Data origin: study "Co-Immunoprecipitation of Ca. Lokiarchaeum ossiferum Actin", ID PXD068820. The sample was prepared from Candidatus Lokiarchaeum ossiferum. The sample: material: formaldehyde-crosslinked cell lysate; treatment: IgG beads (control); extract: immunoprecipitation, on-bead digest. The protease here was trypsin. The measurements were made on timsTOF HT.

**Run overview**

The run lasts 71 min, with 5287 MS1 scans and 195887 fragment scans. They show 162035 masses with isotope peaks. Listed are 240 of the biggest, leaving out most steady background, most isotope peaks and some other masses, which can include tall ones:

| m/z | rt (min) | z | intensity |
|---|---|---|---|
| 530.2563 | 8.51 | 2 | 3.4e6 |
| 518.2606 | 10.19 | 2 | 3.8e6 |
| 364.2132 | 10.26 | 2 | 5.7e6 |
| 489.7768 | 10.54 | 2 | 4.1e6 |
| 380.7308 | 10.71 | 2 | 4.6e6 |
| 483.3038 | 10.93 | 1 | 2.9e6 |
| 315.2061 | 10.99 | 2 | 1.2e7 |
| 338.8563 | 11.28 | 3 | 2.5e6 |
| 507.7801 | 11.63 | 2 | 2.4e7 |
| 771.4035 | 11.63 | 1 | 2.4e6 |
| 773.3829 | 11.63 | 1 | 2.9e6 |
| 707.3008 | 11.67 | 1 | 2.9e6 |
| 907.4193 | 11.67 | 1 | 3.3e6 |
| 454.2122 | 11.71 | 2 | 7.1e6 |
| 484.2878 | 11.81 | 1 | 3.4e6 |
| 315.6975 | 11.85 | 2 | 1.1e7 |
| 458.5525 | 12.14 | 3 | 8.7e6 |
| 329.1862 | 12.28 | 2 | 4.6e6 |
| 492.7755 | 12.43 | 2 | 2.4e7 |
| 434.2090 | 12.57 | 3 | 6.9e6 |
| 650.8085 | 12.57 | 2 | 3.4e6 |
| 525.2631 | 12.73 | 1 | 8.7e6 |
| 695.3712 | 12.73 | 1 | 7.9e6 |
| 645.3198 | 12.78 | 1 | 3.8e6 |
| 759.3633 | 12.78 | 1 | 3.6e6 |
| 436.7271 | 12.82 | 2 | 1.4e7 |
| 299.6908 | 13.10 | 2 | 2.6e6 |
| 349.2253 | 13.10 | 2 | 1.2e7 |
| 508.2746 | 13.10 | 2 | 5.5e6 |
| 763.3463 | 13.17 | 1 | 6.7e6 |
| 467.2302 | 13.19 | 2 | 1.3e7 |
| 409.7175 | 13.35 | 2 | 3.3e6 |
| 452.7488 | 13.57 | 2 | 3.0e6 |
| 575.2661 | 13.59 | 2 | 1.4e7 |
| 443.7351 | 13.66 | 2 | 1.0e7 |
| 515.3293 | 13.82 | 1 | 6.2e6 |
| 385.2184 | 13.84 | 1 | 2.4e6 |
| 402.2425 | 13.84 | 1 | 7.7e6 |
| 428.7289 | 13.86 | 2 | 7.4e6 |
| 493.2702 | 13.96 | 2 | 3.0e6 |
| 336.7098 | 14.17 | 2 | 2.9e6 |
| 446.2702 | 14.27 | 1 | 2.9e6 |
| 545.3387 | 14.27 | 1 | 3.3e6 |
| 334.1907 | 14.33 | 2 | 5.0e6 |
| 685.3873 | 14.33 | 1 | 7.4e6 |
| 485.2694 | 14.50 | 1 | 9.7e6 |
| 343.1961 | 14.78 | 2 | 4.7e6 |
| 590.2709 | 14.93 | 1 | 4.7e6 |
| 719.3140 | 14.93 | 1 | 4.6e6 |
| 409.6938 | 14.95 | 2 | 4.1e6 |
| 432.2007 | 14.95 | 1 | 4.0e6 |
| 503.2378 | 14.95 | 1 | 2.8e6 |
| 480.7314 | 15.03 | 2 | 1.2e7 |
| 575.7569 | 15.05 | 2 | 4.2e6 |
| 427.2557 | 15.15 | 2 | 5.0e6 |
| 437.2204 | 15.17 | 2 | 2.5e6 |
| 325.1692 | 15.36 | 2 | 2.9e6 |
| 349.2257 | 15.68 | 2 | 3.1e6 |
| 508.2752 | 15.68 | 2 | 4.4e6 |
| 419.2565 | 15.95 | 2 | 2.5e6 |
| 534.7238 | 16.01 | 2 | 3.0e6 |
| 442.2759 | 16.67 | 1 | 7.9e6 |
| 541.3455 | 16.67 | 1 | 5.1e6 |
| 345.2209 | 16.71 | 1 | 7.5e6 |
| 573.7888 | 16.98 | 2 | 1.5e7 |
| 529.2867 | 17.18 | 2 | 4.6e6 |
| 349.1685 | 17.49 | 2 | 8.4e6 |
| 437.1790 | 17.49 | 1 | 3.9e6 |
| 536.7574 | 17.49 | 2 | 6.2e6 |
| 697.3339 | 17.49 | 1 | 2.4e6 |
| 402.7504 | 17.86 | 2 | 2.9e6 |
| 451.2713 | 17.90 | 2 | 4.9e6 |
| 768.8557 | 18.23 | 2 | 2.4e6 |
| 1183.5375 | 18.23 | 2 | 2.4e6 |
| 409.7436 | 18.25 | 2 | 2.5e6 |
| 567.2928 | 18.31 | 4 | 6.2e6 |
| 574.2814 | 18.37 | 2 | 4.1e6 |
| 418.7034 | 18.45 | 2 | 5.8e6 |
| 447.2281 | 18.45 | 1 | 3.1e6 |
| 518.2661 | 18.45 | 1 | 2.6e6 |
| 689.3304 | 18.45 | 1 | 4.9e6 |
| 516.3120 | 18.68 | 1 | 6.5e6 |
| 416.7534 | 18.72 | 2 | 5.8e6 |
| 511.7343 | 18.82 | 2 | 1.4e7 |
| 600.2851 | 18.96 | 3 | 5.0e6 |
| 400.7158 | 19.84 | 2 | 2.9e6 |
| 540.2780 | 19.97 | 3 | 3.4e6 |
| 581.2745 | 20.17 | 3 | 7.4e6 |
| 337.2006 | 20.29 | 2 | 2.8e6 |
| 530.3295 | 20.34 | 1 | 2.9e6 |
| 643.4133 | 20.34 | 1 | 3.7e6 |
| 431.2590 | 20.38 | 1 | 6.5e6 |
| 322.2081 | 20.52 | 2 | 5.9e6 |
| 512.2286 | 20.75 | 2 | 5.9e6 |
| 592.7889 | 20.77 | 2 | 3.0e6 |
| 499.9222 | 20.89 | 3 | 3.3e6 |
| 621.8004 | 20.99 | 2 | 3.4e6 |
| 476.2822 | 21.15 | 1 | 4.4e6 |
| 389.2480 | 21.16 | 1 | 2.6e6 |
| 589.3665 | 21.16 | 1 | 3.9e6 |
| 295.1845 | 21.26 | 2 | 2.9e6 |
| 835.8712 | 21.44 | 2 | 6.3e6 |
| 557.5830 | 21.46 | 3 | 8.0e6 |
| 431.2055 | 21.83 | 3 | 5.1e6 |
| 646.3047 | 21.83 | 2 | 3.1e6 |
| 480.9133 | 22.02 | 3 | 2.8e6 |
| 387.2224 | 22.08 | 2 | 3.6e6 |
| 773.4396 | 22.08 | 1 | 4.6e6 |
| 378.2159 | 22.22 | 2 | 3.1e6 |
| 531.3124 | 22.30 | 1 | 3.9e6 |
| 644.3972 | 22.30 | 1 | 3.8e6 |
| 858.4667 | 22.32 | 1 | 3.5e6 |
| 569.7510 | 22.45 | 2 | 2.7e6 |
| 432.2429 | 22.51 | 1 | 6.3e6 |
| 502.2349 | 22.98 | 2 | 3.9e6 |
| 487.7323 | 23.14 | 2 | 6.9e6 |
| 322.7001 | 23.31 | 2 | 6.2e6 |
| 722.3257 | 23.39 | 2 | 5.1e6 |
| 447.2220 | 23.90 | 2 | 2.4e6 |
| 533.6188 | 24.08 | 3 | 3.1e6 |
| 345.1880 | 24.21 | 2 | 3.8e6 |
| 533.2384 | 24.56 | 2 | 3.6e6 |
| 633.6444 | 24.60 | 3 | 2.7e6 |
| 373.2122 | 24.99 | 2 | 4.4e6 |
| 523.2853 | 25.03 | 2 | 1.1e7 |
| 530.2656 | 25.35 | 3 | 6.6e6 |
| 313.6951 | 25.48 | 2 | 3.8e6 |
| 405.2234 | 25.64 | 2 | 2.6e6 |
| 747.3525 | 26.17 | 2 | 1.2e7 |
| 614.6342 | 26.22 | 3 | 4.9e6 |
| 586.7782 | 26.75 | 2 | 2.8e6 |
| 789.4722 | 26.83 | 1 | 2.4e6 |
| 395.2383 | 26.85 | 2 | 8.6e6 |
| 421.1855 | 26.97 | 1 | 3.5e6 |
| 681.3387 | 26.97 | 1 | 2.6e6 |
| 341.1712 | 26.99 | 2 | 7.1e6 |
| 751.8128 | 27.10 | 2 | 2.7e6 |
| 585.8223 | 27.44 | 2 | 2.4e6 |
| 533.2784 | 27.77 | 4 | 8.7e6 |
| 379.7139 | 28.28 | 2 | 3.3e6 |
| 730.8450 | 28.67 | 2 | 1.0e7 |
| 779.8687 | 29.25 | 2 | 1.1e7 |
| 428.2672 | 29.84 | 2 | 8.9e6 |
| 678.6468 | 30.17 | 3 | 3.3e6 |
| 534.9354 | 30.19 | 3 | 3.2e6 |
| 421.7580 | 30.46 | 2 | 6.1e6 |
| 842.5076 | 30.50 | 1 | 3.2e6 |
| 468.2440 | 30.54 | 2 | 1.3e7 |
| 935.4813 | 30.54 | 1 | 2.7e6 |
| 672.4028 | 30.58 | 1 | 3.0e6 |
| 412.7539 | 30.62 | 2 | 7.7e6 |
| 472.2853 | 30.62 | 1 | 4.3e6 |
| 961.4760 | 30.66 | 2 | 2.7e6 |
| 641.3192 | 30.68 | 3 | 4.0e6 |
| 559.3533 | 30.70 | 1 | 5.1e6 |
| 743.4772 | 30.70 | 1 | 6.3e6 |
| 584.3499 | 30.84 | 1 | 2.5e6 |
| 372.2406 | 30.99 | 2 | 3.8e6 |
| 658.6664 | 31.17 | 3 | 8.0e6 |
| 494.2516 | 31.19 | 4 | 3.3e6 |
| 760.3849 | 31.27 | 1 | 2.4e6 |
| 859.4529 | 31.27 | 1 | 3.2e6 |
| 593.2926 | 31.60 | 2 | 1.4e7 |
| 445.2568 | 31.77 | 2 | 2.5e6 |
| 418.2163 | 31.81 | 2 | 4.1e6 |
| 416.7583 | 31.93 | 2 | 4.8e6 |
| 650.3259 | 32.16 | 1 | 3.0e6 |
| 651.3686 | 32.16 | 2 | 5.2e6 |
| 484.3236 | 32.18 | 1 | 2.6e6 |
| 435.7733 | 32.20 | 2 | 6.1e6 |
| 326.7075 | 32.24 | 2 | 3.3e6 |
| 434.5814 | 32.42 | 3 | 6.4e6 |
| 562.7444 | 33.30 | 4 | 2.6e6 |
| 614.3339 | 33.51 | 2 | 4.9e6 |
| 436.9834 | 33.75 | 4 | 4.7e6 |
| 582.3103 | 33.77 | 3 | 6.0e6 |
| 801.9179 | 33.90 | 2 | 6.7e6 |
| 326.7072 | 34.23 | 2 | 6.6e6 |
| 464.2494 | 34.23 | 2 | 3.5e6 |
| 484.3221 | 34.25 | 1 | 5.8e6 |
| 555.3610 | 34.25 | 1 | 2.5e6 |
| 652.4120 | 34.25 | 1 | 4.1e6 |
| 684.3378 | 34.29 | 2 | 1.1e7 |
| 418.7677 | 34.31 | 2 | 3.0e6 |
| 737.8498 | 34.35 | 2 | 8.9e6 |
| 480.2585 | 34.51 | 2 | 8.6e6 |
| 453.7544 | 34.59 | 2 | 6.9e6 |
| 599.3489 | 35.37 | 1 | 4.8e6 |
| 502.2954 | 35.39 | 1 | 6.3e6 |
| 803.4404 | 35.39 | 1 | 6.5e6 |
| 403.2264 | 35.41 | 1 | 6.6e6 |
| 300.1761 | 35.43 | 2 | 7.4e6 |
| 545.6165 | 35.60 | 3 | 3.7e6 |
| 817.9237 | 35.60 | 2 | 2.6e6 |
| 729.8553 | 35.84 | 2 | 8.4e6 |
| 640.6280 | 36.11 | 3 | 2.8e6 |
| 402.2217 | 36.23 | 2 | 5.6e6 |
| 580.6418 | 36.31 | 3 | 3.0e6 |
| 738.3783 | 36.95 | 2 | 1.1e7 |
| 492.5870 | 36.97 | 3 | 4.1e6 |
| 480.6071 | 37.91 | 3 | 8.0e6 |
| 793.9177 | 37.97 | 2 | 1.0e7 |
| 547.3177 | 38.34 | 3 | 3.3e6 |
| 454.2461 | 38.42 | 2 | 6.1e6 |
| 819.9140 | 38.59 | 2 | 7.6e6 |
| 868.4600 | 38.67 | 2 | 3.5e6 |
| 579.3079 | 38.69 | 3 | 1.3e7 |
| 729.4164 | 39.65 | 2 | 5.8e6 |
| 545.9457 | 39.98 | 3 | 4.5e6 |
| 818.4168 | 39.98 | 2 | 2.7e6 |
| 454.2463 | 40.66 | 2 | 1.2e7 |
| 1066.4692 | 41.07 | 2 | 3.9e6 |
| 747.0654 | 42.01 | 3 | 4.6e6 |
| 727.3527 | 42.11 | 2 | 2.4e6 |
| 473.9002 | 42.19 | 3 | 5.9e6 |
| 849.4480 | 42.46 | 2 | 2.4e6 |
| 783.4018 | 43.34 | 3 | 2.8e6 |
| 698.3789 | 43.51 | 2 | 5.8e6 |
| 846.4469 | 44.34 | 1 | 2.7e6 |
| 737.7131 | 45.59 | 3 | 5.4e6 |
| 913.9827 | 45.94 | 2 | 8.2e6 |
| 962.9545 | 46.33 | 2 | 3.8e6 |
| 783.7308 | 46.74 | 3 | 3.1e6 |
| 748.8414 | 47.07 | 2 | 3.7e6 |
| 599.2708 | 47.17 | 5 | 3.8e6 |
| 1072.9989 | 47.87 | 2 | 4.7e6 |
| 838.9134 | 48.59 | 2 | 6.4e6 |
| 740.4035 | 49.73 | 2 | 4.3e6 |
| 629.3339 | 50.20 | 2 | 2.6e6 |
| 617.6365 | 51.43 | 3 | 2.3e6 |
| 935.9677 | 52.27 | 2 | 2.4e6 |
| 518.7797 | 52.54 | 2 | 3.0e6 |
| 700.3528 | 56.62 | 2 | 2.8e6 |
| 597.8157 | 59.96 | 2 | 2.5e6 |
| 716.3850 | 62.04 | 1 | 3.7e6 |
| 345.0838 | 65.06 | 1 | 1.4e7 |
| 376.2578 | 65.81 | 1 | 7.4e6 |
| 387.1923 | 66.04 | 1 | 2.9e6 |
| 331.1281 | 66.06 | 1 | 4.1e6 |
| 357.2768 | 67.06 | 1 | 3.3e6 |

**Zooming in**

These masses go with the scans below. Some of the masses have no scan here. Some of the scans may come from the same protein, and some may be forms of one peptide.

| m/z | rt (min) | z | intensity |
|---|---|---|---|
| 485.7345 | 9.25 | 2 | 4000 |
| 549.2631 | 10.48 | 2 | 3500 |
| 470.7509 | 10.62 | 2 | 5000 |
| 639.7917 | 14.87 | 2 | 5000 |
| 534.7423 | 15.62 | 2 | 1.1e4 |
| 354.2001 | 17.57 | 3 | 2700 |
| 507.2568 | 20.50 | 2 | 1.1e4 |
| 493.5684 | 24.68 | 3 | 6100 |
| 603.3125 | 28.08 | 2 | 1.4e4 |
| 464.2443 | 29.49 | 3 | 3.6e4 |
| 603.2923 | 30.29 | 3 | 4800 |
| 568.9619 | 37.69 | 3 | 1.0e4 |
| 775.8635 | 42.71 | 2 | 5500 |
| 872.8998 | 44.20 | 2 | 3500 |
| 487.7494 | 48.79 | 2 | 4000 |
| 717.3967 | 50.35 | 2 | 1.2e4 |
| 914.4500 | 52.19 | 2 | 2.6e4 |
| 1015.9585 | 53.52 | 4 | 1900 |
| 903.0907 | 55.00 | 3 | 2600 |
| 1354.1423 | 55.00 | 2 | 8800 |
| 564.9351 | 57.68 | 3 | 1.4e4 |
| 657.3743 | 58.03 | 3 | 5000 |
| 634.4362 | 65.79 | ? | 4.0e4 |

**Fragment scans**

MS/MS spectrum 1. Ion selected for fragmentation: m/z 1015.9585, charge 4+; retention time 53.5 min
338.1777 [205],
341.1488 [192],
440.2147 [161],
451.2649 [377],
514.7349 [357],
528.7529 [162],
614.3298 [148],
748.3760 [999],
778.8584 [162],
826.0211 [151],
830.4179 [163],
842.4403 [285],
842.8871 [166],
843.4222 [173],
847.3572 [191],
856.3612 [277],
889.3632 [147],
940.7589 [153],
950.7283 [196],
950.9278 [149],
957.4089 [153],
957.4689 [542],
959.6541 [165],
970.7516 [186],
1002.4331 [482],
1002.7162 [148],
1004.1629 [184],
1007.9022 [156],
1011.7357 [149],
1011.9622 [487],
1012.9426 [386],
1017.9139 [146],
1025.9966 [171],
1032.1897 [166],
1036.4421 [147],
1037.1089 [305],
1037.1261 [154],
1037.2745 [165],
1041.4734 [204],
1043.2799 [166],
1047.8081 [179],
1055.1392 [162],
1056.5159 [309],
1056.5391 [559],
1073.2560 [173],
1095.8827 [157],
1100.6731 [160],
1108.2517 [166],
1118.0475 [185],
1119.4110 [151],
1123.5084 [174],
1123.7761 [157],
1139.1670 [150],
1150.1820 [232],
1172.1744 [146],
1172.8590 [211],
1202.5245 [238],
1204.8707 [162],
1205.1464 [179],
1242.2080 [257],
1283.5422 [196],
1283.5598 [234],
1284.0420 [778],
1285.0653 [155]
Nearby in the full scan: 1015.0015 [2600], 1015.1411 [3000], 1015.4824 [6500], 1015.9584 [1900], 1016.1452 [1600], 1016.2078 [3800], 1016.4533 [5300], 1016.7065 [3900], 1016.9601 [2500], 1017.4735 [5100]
Peak labels: 451.26 is y3, 614.33 is y4, 842.44 is y6, 957.47 is y7, 1056.54 is y8, 748.38 is y13 2+, 514.73 is b9 2+, 1283.54 is b21 2+, 1002.43 is b26 3+, 341.15 is internal PEGG, 440.21 is internal YIY
Sequence: HMMSNSINIVDNQAQYQHMC[+57.0215]YPEGGVVDDLYIYR
Confidence: 60%
Source protein: aminomethyltransferase (NEF87_002430, A0ABY6HRW2), if the peptide is right

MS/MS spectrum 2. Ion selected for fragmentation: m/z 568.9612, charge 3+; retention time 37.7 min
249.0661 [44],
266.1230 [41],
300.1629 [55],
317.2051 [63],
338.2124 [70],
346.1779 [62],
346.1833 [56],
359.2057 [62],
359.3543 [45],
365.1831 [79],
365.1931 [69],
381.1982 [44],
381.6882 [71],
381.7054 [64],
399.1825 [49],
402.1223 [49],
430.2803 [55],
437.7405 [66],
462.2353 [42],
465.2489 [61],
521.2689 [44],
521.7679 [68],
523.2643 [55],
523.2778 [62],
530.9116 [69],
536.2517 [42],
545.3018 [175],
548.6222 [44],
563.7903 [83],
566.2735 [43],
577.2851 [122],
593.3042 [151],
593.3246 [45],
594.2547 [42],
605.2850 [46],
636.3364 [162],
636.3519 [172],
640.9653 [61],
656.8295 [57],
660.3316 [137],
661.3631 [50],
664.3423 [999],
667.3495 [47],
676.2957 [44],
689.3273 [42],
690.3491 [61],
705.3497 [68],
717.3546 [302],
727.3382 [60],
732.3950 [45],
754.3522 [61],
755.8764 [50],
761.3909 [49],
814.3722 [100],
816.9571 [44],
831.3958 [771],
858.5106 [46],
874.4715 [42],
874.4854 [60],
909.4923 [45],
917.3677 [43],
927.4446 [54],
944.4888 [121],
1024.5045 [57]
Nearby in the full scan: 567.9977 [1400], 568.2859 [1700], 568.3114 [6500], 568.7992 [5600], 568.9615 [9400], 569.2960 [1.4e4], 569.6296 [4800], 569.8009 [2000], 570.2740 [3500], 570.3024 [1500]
Peak labels: 430.28 is y4, 545.30 is y5, 660.33 is y6, 717.35 is y7, 831.40 is y8, 944.49 is y9, 521.27 is y10 2+, 266.12 is b3, 365.19 is b4, 593.30 is b6, 664.34 is b7, 761.39 is b8, 381.20 is b8 2+, 874.47 is b9, 437.74 is b9 2+, 523.28 is b11 2+, 300.16 is y3-NH3, 814.37 is y8-NH3, 927.44 is y9-NH3, 1024.50 is y10-NH3, 605.29 is y12-H2O 2+, 402.12 is internal NGDD, 465.25 is internal HVLD
Sequence: GAHVLDAPINGDDLAAR
Confidence: 99%
Source protein: 2-hydroxy-3-oxopropionate reductase (NEF87_002909, A0ABY6HVN7)

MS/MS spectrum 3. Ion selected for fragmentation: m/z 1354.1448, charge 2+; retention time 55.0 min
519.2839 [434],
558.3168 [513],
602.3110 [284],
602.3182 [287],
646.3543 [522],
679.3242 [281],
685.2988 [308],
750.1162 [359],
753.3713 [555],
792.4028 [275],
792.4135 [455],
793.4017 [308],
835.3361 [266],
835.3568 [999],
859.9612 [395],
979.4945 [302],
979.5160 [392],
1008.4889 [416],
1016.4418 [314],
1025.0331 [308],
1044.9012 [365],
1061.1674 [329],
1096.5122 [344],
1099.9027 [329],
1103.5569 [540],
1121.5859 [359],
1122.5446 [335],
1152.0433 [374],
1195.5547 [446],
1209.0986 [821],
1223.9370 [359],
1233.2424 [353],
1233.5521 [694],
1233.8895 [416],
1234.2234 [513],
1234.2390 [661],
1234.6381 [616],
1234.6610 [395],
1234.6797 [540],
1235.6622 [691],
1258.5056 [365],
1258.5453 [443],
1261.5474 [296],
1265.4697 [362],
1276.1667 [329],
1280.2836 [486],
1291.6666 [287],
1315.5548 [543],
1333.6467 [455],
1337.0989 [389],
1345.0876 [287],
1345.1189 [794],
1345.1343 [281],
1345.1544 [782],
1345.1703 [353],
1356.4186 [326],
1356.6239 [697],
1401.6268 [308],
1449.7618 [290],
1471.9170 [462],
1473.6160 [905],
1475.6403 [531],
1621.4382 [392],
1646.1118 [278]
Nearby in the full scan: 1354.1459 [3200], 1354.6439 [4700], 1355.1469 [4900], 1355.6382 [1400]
Peak labels: 835.36 is y7, 1258.55 is y10, 1315.55 is y11, 1473.62 is y13, 519.28 is b4, 792.41 is b7, 1008.49 is b9, 1121.59 is b10, 1234.66 is b11, 1291.67 is b12, 1449.76 is b14, 602.32 is b5-H2O, 1103.56 is b10-H2O, 1345.13 is parent-H2O 2+
Sequence: EYLITATDTLIGTGPYYQESNSDR
Confidence: 90%
Source protein: Solute-binding protein family 5 domain-containing protein (NEF87_002286, A0ABY6HR69)

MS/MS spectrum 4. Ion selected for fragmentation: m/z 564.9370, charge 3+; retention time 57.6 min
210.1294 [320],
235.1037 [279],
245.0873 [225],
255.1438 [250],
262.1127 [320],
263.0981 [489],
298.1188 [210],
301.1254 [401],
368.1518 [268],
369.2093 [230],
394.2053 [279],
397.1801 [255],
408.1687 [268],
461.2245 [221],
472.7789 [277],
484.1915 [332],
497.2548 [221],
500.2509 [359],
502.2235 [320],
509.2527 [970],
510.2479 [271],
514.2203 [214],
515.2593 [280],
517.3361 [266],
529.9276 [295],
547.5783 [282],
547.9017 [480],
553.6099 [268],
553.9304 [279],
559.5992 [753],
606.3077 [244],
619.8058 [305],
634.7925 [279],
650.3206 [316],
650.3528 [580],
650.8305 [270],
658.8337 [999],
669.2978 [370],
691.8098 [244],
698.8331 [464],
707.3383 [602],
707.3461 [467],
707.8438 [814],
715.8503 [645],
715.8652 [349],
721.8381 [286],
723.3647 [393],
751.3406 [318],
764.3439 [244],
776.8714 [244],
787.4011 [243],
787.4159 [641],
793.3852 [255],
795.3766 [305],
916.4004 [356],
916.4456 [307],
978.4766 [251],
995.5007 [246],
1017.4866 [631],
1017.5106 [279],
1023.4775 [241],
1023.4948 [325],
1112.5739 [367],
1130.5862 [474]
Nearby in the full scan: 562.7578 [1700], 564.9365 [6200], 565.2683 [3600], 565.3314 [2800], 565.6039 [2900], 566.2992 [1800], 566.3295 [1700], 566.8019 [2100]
Peak labels: 650.35 is y5, 787.42 is y6, 394.21 is y6 2+, 916.45 is y7, 1017.51 is y8, 509.25 is y8 2+, 1130.59 is y9, 658.83 is y10 2+, 715.85 is y11 2+, 263.10 is b2, 500.25 is y8-H2O 2+, 1112.57 is y9-H2O, 650.32 is y10-NH3 2+, 707.35 is y11-NH3 2+, 245.09 is b2-H2O, 634.79 is b10-NH3 2+, 691.81 is b11-NH3 2+, 235.10 is a2, 515.26 is internal NWLT
Sequence: DFNWLTEHIENFK
Confidence: 99%
Source protein: aminomethyltransferase (NEF87_002430, A0ABY6HRW2)

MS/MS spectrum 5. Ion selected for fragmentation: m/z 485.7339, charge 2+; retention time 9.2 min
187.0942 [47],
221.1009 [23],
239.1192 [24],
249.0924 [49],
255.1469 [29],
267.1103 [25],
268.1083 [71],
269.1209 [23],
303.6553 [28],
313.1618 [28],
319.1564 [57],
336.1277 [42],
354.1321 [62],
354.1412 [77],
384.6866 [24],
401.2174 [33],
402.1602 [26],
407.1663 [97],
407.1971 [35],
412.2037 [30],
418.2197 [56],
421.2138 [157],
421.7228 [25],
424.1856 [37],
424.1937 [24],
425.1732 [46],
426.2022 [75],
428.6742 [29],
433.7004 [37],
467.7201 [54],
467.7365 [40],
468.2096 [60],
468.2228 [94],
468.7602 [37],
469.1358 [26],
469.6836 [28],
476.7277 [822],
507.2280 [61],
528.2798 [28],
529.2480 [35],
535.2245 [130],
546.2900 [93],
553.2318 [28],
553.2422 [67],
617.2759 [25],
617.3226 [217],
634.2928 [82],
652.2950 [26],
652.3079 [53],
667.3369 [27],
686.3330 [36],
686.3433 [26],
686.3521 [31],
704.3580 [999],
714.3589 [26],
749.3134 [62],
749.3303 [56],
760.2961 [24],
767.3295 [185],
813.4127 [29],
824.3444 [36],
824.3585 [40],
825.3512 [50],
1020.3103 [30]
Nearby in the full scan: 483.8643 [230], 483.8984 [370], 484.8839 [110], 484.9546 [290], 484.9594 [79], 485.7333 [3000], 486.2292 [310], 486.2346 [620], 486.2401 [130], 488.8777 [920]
Peak labels: 319.16 is y3, 546.29 is y5, 617.32 is y6, 704.36 is y7, 421.21 is y8 2+, 267.11 is b2, 354.14 is b3, 425.17 is b4, 553.23 is b5, 652.31 is b6, 767.33 is b7, 824.36 is b8, 528.28 is y5-H2O, 686.34 is y7-H2O, 412.20 is y8-H2O 2+, 336.13 is b3-H2O, 407.17 is b4-H2O, 535.22 is b5-H2O, 634.29 is b6-H2O, 749.31 is b7-H2O, 476.73 is parent-H2O 2+, 424.19 is internal HSAQ
Sequence: EHSAQVDGK
Confidence: 99%
Source protein: ATP-dependent RNA helicase SrmB (NEF87_000481, A0ABY6HL95)

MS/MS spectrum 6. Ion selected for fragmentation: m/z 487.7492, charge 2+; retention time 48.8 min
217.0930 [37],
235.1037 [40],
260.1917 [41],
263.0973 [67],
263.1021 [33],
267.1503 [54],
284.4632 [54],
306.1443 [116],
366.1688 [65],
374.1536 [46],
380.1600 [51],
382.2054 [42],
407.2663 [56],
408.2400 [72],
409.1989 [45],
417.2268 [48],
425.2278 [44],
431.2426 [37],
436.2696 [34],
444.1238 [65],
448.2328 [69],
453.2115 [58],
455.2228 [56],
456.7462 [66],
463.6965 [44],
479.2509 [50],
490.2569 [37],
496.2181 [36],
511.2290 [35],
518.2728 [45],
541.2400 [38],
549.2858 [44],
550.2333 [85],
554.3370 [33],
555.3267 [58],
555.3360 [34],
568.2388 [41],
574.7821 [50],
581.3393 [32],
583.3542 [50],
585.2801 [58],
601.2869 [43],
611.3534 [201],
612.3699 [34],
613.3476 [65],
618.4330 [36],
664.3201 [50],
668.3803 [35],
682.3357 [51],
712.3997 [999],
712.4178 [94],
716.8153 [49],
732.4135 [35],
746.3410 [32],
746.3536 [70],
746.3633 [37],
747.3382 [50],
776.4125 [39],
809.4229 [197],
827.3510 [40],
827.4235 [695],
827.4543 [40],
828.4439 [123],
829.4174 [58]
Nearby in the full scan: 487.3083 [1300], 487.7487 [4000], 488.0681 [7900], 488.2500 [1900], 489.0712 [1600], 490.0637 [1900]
Peak labels: 260.19 is y2, 407.27 is y3, 554.34 is y4, 611.35 is y5, 712.40 is y6, 827.42 is y7, 263.10 is b2, 568.24 is b5, 809.42 is y7-H2O, 550.23 is b5-H2O, 235.10 is a2, 306.14 is internal TGF, 453.21 is internal TGFF
Sequence: FDTGFFIK
Confidence: 99%
Source protein: 2-hydroxy-3-oxopropionate reductase (NEF87_002909, A0ABY6HVN7)

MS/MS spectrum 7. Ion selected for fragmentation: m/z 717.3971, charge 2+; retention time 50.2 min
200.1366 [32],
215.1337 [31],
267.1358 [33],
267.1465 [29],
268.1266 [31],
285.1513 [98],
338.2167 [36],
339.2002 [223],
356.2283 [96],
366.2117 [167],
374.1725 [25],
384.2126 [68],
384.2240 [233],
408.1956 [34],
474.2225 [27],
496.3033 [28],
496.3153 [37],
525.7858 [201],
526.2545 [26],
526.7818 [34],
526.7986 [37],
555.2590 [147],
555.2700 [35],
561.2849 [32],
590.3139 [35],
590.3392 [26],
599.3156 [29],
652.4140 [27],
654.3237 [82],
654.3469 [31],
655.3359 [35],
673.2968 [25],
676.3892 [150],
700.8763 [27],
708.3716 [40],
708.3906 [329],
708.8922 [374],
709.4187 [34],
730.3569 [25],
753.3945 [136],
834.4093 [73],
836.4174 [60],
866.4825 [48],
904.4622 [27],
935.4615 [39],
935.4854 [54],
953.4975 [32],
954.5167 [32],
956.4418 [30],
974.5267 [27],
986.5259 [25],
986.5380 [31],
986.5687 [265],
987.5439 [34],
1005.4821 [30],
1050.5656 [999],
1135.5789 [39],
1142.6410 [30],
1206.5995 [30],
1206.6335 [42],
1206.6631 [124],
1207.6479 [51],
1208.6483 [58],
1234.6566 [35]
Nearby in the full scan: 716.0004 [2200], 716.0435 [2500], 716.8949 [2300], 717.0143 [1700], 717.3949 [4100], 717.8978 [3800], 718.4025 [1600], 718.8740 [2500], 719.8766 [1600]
Peak labels: 834.41 is y6, 935.46 is y7, 1135.58 is y9, 1234.66 is y10, 708.39 is parent-NH3 2+, 708.89 is parent-NH3 2+ 13C
Sequence: VVVVTTPFWKQE selected as M+1
Confidence: 55%
Source protein: aminomethyltransferase (NEF87_002430, A0ABY6HRW2), if the peptide is right

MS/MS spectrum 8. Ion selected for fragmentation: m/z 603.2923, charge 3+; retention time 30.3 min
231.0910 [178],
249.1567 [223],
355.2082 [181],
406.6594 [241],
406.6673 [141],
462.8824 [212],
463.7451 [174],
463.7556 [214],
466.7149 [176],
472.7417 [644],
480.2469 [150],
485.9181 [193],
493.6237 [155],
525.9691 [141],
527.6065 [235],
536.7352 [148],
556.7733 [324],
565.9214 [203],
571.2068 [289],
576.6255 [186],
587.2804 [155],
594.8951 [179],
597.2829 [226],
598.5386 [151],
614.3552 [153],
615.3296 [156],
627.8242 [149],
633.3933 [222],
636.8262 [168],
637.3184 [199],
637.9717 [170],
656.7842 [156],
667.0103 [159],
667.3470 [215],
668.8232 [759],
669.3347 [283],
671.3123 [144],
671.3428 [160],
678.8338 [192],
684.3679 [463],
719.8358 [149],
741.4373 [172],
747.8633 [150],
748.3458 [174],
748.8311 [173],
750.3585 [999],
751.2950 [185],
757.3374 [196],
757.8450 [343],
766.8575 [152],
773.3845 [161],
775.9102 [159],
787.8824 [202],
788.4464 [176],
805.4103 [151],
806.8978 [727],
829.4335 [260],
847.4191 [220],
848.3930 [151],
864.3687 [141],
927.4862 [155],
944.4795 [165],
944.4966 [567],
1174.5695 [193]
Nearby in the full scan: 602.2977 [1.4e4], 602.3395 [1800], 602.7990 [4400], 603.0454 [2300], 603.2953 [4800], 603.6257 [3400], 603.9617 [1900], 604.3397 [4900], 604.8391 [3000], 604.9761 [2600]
Peak labels: 355.21 is y3, 684.37 is y6, 847.42 is y7, 944.48 is y8, 472.74 is y8 2+, 587.28 is y10 2+, 864.37 is b7, 667.35 is y6-NH3, 829.43 is y7-H2O, 463.75 is y8-H2O 2+, 757.34 is y13-H2O 2+, 757.85 is y13-NH3 2+, 249.16 is a2, 597.28 is parent-H2O 3+
Sequence: LYQTENDPYSEIHAK
Confidence: 90%
Source protein: ATP-dependent RNA helicase SrmB (NEF87_000481, A0ABY6HL95)

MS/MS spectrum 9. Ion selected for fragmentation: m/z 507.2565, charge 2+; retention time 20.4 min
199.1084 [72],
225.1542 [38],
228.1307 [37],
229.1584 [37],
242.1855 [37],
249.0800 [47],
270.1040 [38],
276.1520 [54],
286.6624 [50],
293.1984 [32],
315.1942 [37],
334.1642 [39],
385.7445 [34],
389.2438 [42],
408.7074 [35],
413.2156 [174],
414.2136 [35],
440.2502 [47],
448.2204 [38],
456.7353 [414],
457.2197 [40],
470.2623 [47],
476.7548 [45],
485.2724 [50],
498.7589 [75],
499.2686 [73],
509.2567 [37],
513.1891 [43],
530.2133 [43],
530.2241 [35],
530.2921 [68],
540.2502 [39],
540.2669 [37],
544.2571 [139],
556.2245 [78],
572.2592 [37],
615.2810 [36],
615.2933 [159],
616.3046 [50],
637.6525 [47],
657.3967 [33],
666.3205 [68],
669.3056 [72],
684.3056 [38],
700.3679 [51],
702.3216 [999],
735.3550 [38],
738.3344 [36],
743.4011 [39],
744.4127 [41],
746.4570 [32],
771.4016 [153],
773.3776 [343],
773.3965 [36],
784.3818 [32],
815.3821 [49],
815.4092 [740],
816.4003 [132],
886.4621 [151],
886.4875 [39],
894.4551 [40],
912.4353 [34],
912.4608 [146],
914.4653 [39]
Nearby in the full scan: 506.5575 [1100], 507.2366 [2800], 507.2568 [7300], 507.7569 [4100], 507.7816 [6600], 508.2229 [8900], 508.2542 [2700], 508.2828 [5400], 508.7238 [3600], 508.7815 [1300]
Peak labels: 413.22 is y3, 544.26 is y4, 615.29 is y5, 702.32 is y6, 815.41 is y7, 912.46 is y8, 456.74 is y8 2+, 199.11 is b2, 470.26 is b5, 894.46 is y8-H2O, 448.22 is y8-NH3 2+
Sequence: TPLSAMHEK
Confidence: 99%
Source protein: aminomethyltransferase (NEF87_002430, A0ABY6HRW2)
Another precursor seems to contribute: KLNESQAPK/2 at m/z 507.78, with 242.19 is b2, 485.27 is b4, 530.29 is y5, 700.37 is b6, 771.40 is b7, 773.38 is y7, 886.46 is y8

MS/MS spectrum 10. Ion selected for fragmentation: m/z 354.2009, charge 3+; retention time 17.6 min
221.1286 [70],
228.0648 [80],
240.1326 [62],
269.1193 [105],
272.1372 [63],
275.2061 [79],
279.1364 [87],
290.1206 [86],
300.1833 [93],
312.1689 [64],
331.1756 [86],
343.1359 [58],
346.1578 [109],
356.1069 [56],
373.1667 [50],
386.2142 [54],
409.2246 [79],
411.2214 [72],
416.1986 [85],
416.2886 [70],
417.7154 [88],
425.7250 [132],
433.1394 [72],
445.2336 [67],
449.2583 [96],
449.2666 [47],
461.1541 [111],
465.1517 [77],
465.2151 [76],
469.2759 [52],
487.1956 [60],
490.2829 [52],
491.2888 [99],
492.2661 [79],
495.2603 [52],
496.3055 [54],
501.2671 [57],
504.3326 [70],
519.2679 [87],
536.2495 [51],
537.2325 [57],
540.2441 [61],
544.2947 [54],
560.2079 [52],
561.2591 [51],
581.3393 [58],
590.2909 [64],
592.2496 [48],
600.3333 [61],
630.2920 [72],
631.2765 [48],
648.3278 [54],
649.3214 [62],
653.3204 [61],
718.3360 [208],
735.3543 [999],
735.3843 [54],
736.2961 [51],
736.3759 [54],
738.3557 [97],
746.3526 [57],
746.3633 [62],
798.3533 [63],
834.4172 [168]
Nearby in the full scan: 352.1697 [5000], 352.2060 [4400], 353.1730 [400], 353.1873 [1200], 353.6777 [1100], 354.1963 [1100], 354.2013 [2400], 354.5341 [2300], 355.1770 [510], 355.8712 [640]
Peak labels: 275.21 is y2, 519.27 is y4, 648.33 is y5, 735.35 is y6, 834.42 is y7, 417.72 is y7 2+, 501.27 is y4-H2O, 718.34 is y6-NH3, 461.15 is internal SEDE
Sequence: IIVSEDEKK
Confidence: 75%
Source protein: DJ-1/PfpI domain-containing protein (NEF87_002148, A0ABY6HQT0), if the peptide is right

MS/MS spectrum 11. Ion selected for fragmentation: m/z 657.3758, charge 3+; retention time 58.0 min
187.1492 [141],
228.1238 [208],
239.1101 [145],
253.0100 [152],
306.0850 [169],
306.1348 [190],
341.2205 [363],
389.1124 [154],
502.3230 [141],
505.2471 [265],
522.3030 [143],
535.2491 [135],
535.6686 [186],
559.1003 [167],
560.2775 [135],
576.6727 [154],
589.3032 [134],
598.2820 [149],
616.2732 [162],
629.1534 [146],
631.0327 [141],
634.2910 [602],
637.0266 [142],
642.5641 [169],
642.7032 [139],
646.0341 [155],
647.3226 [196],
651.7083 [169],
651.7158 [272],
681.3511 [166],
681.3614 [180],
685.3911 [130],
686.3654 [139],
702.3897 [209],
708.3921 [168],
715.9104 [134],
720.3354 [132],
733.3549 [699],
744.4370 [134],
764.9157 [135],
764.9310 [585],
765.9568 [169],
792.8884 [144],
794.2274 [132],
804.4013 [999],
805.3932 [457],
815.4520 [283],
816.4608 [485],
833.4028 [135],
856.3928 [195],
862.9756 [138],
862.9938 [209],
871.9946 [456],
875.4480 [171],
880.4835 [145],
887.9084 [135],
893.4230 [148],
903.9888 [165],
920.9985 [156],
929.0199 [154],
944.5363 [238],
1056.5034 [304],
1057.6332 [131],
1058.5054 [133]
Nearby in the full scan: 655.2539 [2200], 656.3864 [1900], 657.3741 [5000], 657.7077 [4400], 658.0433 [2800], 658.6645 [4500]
Peak labels: 944.54 is y8, 1057.63 is y9, 708.39 is y12 2+, 764.93 is y13 2+, 815.45 is y14 2+, 871.99 is y15 2+, 929.02 is y16 2+, 341.22 is b3, 862.99 is y15-H2O 2+, 903.99 is b16-NH3 2+, 651.71 is parent-NH3 3+
Sequence: INLTLQETIAELEQVKK
Confidence: 90%
Source protein: Chromosome partition protein Smc (NEF87_002810, A0ABY6HSP0)

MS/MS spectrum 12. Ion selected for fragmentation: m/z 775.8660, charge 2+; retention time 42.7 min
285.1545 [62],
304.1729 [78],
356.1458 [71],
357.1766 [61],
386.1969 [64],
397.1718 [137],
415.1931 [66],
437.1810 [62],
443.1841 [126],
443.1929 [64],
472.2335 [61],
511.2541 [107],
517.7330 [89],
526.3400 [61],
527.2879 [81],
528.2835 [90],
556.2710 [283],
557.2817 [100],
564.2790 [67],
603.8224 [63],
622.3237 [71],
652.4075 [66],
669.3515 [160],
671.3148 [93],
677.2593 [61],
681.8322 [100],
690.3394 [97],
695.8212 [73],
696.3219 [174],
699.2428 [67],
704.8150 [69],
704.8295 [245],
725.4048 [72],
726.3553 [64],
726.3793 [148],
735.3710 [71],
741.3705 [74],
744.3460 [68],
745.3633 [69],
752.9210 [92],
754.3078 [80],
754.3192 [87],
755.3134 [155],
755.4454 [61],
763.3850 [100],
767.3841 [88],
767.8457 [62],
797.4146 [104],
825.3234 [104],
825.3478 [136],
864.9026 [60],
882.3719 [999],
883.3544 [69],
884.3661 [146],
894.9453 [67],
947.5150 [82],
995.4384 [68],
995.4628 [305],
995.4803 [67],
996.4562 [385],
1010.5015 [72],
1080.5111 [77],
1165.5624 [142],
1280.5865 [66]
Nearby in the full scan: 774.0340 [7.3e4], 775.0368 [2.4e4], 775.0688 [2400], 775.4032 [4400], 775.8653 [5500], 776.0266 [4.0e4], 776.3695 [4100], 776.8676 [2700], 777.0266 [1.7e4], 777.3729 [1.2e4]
Peak labels: 754.31 is y6, 825.35 is y7, 882.37 is y8, 995.46 is y9, 1165.56 is y11, 1280.59 is y12, 704.83 is y13 2+, 443.19 is b5, 556.27 is b6, 669.35 is b7, 726.38 is b8, 797.41 is b9, 695.82 is y13-H2O 2+, 696.32 is y13-NH3 2+, 415.19 is a5
Sequence: AAQDGLLGASMEMEK
Confidence: 99%
Source protein: Chromosome partition protein Smc (NEF87_002810, A0ABY6HSP0)

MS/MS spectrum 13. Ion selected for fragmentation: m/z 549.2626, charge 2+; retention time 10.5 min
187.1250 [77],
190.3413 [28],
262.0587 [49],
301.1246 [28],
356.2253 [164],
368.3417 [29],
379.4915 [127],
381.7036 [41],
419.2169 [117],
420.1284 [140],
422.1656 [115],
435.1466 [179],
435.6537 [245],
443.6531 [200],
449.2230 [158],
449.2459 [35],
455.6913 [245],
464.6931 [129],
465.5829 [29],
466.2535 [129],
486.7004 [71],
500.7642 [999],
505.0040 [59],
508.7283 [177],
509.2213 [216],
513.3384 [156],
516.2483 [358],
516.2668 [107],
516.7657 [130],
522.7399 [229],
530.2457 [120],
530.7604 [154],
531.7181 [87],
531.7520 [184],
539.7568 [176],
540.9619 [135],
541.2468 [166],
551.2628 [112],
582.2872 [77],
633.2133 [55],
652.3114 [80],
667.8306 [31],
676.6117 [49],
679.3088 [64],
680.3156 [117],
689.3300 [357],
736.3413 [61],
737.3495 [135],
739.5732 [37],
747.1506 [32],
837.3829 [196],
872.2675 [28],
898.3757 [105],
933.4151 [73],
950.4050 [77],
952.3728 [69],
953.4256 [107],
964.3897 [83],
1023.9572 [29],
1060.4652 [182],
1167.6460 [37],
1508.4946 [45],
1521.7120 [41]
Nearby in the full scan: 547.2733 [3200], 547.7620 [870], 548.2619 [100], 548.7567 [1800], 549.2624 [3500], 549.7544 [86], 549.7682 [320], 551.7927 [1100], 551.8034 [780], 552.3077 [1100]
Peak labels: 419.22 is y4, 582.29 is y5, 516.25 is b4, 679.31 is b5, 736.34 is b6, 837.38 is b7, 933.42 is b8-H2O
Sequence: TREEYGTNK
Confidence: 90%
Source protein: 2-succinylbenzoate--CoA ligase (NEF87_004472, A0ABY6I0S6)

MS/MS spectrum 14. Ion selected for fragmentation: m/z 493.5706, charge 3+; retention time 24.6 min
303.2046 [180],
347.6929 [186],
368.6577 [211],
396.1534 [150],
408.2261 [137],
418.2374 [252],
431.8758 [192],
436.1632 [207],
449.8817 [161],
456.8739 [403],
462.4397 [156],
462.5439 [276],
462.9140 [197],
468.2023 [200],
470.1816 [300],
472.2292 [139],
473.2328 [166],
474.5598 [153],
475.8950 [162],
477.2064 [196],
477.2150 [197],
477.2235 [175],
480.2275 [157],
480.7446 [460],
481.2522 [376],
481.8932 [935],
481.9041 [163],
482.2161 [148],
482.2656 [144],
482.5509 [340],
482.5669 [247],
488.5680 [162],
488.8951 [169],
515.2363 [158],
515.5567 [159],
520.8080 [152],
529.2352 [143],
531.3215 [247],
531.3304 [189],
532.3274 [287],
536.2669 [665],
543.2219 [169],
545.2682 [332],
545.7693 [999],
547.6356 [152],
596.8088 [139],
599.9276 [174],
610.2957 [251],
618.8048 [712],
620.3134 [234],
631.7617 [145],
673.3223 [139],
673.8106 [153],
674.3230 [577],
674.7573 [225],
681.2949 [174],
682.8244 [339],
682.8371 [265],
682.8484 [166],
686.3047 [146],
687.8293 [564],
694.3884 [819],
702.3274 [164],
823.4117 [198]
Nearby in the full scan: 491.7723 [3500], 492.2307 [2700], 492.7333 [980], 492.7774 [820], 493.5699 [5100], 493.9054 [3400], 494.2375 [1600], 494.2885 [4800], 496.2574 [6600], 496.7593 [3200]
Peak labels: 418.24 is y3, 531.32 is y4, 694.39 is y5, 347.69 is y5 2+, 480.74 is y7 2+, 545.27 is y8 2+, 618.80 is y9 2+, 682.84 is y10 2+, 472.23 is y7-NH3 2+, 536.27 is y8-H2O 2+, 610.30 is y9-NH3 2+, 674.32 is y10-NH3 2+
Sequence: NQFEHEYLDRK
Confidence: 99%
Source protein: ATP-dependent RNA helicase SrmB (NEF87_000481, A0ABY6HL95)

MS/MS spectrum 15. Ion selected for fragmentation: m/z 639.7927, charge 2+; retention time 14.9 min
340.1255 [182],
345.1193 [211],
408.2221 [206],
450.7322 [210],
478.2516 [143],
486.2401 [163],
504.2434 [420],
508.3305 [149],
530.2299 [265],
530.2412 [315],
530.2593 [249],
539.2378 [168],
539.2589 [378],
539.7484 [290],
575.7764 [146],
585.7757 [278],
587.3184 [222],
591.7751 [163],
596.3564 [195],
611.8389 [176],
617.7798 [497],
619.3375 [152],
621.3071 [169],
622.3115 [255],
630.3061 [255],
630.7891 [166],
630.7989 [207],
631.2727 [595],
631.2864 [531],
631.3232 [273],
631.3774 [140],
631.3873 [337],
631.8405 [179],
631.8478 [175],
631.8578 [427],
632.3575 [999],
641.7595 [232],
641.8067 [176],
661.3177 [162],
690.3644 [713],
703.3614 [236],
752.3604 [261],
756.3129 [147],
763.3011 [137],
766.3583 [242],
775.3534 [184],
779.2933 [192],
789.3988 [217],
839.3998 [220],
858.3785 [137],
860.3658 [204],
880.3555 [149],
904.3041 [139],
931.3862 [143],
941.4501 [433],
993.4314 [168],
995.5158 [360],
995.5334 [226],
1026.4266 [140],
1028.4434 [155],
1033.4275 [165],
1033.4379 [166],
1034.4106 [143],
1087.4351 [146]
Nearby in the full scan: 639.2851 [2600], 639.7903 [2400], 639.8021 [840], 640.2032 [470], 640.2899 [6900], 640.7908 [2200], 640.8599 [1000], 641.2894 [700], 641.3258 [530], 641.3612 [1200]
Peak labels: 504.24 is y4, 779.29 is y6, 880.36 is y7, 993.43 is y8, 775.35 is b6, 1033.43 is b8, 486.24 is y4-H2O, 1087.44 is b9-NH3, 630.79 is parent-H2O 2+, 631.27 is parent-NH3 2+
Sequence: ERITC[+57.0215]DEEAR
Confidence: 90%
Source protein: ATP-dependent RNA helicase SrmB (NEF87_000481, A0ABY6HL95)

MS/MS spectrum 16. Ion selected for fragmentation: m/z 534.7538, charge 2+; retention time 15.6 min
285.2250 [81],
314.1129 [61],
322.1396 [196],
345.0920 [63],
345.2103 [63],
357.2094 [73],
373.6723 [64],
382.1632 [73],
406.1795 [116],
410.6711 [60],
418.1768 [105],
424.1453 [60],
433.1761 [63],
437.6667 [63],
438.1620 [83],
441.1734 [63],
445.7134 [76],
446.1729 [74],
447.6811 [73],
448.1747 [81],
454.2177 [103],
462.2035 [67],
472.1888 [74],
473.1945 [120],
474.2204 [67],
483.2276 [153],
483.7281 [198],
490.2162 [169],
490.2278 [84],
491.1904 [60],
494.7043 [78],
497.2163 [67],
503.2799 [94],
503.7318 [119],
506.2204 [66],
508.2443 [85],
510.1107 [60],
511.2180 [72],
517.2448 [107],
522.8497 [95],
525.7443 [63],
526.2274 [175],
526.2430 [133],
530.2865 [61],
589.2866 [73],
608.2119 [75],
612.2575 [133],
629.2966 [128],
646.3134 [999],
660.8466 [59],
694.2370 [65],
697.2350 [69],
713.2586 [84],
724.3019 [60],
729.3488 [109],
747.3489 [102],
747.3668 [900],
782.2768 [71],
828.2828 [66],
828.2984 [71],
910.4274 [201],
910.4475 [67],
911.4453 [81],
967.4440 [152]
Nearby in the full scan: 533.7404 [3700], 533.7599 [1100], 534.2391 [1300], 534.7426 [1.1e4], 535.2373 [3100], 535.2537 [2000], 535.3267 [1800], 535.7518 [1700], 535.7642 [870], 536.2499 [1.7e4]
Peak labels: 490.23 is y4, 589.29 is y5, 646.31 is y6, 747.37 is y7, 910.43 is y8, 967.44 is y9, 322.14 is b3, 473.19 is y4-NH3, 629.30 is y6-NH3, 729.35 is y7-H2O, 462.20 is b5-H2O, 525.74 is parent-H2O 2+, 526.24 is parent-NH3 2+
Sequence: TGYTGVDNNK
Confidence: 99%
Source protein: aminomethyltransferase (NEF87_002430, A0ABY6HRW2)

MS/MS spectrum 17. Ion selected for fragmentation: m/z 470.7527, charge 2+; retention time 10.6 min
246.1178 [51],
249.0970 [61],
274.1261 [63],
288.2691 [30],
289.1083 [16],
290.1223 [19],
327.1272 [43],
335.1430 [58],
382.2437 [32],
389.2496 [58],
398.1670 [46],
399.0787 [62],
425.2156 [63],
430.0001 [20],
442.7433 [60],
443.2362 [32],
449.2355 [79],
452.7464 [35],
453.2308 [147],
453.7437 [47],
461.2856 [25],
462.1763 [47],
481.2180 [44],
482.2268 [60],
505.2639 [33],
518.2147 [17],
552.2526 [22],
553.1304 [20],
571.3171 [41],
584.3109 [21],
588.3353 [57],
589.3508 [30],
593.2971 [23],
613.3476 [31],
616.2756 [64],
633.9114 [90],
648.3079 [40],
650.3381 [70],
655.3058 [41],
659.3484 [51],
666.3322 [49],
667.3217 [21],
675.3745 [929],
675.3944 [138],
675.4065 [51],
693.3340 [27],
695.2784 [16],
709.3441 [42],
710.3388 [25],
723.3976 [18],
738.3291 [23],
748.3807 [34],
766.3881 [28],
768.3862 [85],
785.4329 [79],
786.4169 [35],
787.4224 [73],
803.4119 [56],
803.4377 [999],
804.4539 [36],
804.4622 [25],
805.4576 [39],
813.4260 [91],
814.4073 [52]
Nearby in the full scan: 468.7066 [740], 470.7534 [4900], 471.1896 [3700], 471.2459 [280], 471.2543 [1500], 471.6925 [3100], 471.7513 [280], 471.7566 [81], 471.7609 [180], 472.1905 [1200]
Peak labels: 389.25 is y3, 588.34 is y5, 675.37 is y6, 803.44 is y7, 481.22 is b4, 552.25 is b5, 766.39 is b7, 571.32 is y5-NH3, 785.43 is y7-H2O, 786.42 is y7-NH3, 249.10 is b2-NH3, 335.14 is b3-H2O, 648.31 is b6-NH3, 748.38 is b7-H2O
Sequence: HQSQAITR
Confidence: 99%
Source protein: ATP-dependent RNA helicase SrmB (NEF87_000481, A0ABY6HL95)

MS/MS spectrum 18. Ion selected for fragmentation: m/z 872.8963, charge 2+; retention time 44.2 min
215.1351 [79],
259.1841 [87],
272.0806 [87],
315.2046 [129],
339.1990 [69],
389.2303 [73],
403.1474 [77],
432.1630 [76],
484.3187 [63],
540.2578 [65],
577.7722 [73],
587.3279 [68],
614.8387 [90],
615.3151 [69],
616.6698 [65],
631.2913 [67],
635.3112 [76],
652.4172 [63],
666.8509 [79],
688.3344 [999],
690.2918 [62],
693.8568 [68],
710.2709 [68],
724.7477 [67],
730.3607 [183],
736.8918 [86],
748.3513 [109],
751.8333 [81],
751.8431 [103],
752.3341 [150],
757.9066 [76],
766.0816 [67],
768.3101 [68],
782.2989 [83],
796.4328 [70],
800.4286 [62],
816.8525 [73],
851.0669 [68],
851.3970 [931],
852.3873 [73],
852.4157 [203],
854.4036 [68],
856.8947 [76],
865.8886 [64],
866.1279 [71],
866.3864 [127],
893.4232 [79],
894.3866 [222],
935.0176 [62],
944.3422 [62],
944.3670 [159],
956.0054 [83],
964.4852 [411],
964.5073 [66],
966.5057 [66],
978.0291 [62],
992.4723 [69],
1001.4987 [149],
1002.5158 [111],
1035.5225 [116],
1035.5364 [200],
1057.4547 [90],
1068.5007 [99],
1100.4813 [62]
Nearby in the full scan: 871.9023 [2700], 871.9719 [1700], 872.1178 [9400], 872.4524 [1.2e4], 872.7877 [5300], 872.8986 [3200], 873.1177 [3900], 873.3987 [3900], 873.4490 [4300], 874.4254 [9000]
Peak labels: 688.33 is y6, 851.40 is y7, 964.49 is y8, 1035.52 is y9, 751.83 is y12 2+, 710.27 is b5, 894.39 is b7, 1057.45 is b8, 215.14 is a2, 866.39 is a7
Sequence: LEC[+57.0215]C[+57.0215]FALYGNDINR
Confidence: 90%
Source protein: aminomethyltransferase (NEF87_002430, A0ABY6HRW2)

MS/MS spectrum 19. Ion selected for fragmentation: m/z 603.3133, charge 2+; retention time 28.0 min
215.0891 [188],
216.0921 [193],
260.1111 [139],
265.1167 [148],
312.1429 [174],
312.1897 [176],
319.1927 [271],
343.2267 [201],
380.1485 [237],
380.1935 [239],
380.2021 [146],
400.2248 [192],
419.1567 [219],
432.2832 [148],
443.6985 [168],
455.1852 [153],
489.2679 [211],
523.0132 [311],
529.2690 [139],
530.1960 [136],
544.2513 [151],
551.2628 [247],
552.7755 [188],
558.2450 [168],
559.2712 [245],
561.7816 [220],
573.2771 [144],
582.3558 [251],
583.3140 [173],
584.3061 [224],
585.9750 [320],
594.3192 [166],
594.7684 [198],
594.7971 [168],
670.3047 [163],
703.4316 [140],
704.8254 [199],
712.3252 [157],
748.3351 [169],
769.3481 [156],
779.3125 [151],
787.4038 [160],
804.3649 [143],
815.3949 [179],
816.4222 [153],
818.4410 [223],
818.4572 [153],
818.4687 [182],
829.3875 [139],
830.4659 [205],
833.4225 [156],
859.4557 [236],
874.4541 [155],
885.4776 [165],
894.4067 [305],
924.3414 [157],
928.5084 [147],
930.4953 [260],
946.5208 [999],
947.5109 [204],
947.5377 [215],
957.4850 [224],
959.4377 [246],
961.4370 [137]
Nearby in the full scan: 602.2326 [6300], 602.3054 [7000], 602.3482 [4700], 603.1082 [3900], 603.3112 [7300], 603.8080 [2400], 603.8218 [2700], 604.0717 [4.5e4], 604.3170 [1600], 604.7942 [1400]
Peak labels: 319.19 is y3, 432.28 is y4, 703.43 is y7, 818.46 is y8, 946.52 is y9, 260.11 is b2, 928.51 is y9-H2O, 594.32 is parent-H2O 2+, 594.80 is parent-NH3 2+
Sequence: C[+57.0215]VQDGTIITAK
Confidence: 98%
Source protein: DJ-1/PfpI domain-containing protein (NEF87_002148, A0ABY6HQT0)

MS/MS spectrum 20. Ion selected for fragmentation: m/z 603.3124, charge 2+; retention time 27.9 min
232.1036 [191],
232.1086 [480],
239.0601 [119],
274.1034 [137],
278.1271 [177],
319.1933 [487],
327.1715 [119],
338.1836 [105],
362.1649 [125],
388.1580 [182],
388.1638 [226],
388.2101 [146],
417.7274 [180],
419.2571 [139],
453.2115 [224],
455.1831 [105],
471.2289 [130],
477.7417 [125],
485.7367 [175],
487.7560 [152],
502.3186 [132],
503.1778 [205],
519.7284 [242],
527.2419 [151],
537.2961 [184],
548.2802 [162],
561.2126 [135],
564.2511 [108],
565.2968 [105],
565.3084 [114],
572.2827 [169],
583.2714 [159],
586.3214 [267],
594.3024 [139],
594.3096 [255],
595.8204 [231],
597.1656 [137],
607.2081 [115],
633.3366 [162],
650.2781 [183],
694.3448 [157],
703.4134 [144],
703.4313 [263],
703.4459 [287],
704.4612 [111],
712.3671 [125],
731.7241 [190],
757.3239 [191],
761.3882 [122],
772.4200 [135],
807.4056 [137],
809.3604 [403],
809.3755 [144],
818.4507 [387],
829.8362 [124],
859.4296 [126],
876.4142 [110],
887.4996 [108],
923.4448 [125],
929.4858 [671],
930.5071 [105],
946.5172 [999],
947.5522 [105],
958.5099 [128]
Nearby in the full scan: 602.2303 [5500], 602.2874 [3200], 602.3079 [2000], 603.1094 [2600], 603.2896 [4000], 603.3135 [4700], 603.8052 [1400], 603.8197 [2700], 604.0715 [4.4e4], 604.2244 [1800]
Same precursor as scan 19 and at about the same time. Recurring here: that scan's y3, y7, y8 and y9.
Peak labels: 319.19 is y3, 703.43 is y7, 818.45 is y8, 946.52 is y9, 388.16 is b3, 929.49 is y9-NH3, 757.32 is b7-NH3, 232.11 is a2, 594.31 is parent-H2O 2+, 274.10 is internal DGT
Sequence: C[+57.0215]VQDGTIITAK
Confidence: 90%
Source protein: DJ-1/PfpI domain-containing protein (NEF87_002148, A0ABY6HQT0)

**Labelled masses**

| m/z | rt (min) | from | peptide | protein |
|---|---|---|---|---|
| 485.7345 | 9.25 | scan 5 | EHSAQVDGK | ATP-dependent RNA helicase SrmB (A0ABY6HL95) |
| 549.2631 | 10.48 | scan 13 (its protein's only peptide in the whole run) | TREEYGTNK | 2-succinylbenzoate--CoA ligase (A0ABY6I0S6) (rests on one peptide) |
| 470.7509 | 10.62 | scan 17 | HQSQAITR | ATP-dependent RNA helicase SrmB (A0ABY6HL95) |
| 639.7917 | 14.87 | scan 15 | ERITC[+57.0215]DEEAR | ATP-dependent RNA helicase SrmB (A0ABY6HL95) |
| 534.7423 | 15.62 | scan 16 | TGYTGVDNNK | aminomethyltransferase (A0ABY6HRW2) |
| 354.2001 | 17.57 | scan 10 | IIVSEDEKK (uncertain) | DJ-1/PfpI domain-containing protein (A0ABY6HQT0), if the peptide is right |
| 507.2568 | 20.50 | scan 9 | TPLSAMHEK | aminomethyltransferase (A0ABY6HRW2) |
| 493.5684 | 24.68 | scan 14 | NQFEHEYLDRK | ATP-dependent RNA helicase SrmB (A0ABY6HL95) |
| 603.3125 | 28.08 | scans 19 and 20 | C[+57.0215]VQDGTIITAK | DJ-1/PfpI domain-containing protein (A0ABY6HQT0) |
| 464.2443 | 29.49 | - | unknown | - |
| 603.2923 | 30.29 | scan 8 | LYQTENDPYSEIHAK | ATP-dependent RNA helicase SrmB (A0ABY6HL95) |
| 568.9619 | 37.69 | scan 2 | GAHVLDAPINGDDLAAR | 2-hydroxy-3-oxopropionate reductase (A0ABY6HVN7) |
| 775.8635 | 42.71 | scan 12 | AAQDGLLGASMEMEK | Chromosome partition protein Smc (A0ABY6HSP0) |
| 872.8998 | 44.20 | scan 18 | LEC[+57.0215]C[+57.0215]FALYGNDINR | aminomethyltransferase (A0ABY6HRW2) |
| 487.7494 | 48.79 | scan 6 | FDTGFFIK | 2-hydroxy-3-oxopropionate reductase (A0ABY6HVN7) |
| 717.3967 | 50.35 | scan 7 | VVVVTTPFWKQE selected as M+1 (uncertain) | aminomethyltransferase (A0ABY6HRW2), if the peptide is right |
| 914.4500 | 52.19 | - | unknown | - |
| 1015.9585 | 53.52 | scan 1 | HMMSNSINIVDNQAQYQHMC[+57.0215]YPEGGVVDDLYIYR (uncertain) | aminomethyltransferase (A0ABY6HRW2), if the peptide is right |
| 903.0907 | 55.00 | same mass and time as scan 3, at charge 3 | EYLITATDTLIGTGPYYQESNSDR | Solute-binding protein family 5 domain-containing protein (A0ABY6HR69) |
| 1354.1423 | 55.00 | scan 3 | EYLITATDTLIGTGPYYQESNSDR | Solute-binding protein family 5 domain-containing protein (A0ABY6HR69) |
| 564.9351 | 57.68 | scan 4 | DFNWLTEHIENFK | aminomethyltransferase (A0ABY6HRW2) |
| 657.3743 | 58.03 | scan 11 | INLTLQETIAELEQVKK | Chromosome partition protein Smc (A0ABY6HSP0) |
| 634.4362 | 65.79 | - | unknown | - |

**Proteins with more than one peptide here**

- Scans 2 and 6: 2 peptides of 2-hydroxy-3-oxopropionate reductase (NEF87_002909, A0ABY6HVN7). These scans cover residues 114-130 and 229-236 of its 296 residues.
- Scans 4, 9, 16 and 18: 4 peptides of aminomethyltransferase (NEF87_002430, A0ABY6HRW2). These scans cover residues 7-15, 126-138, 197-206 and 249-262 of its 379 residues. Scans 1 and 7 may belong here too.
- Scans 5, 8, 14, 15 and 17: 5 peptides of ATP-dependent RNA helicase SrmB (NEF87_000481, A0ABY6HL95). These scans cover residues 95-102, 983-1006, 1391-1400 and 1633-1643 of its 1783 residues.
- Scans 11 and 12: 2 peptides of Chromosome partition protein Smc (NEF87_002810, A0ABY6HSP0). These scans cover residues 195-209 and 217-233 of its 443 residues.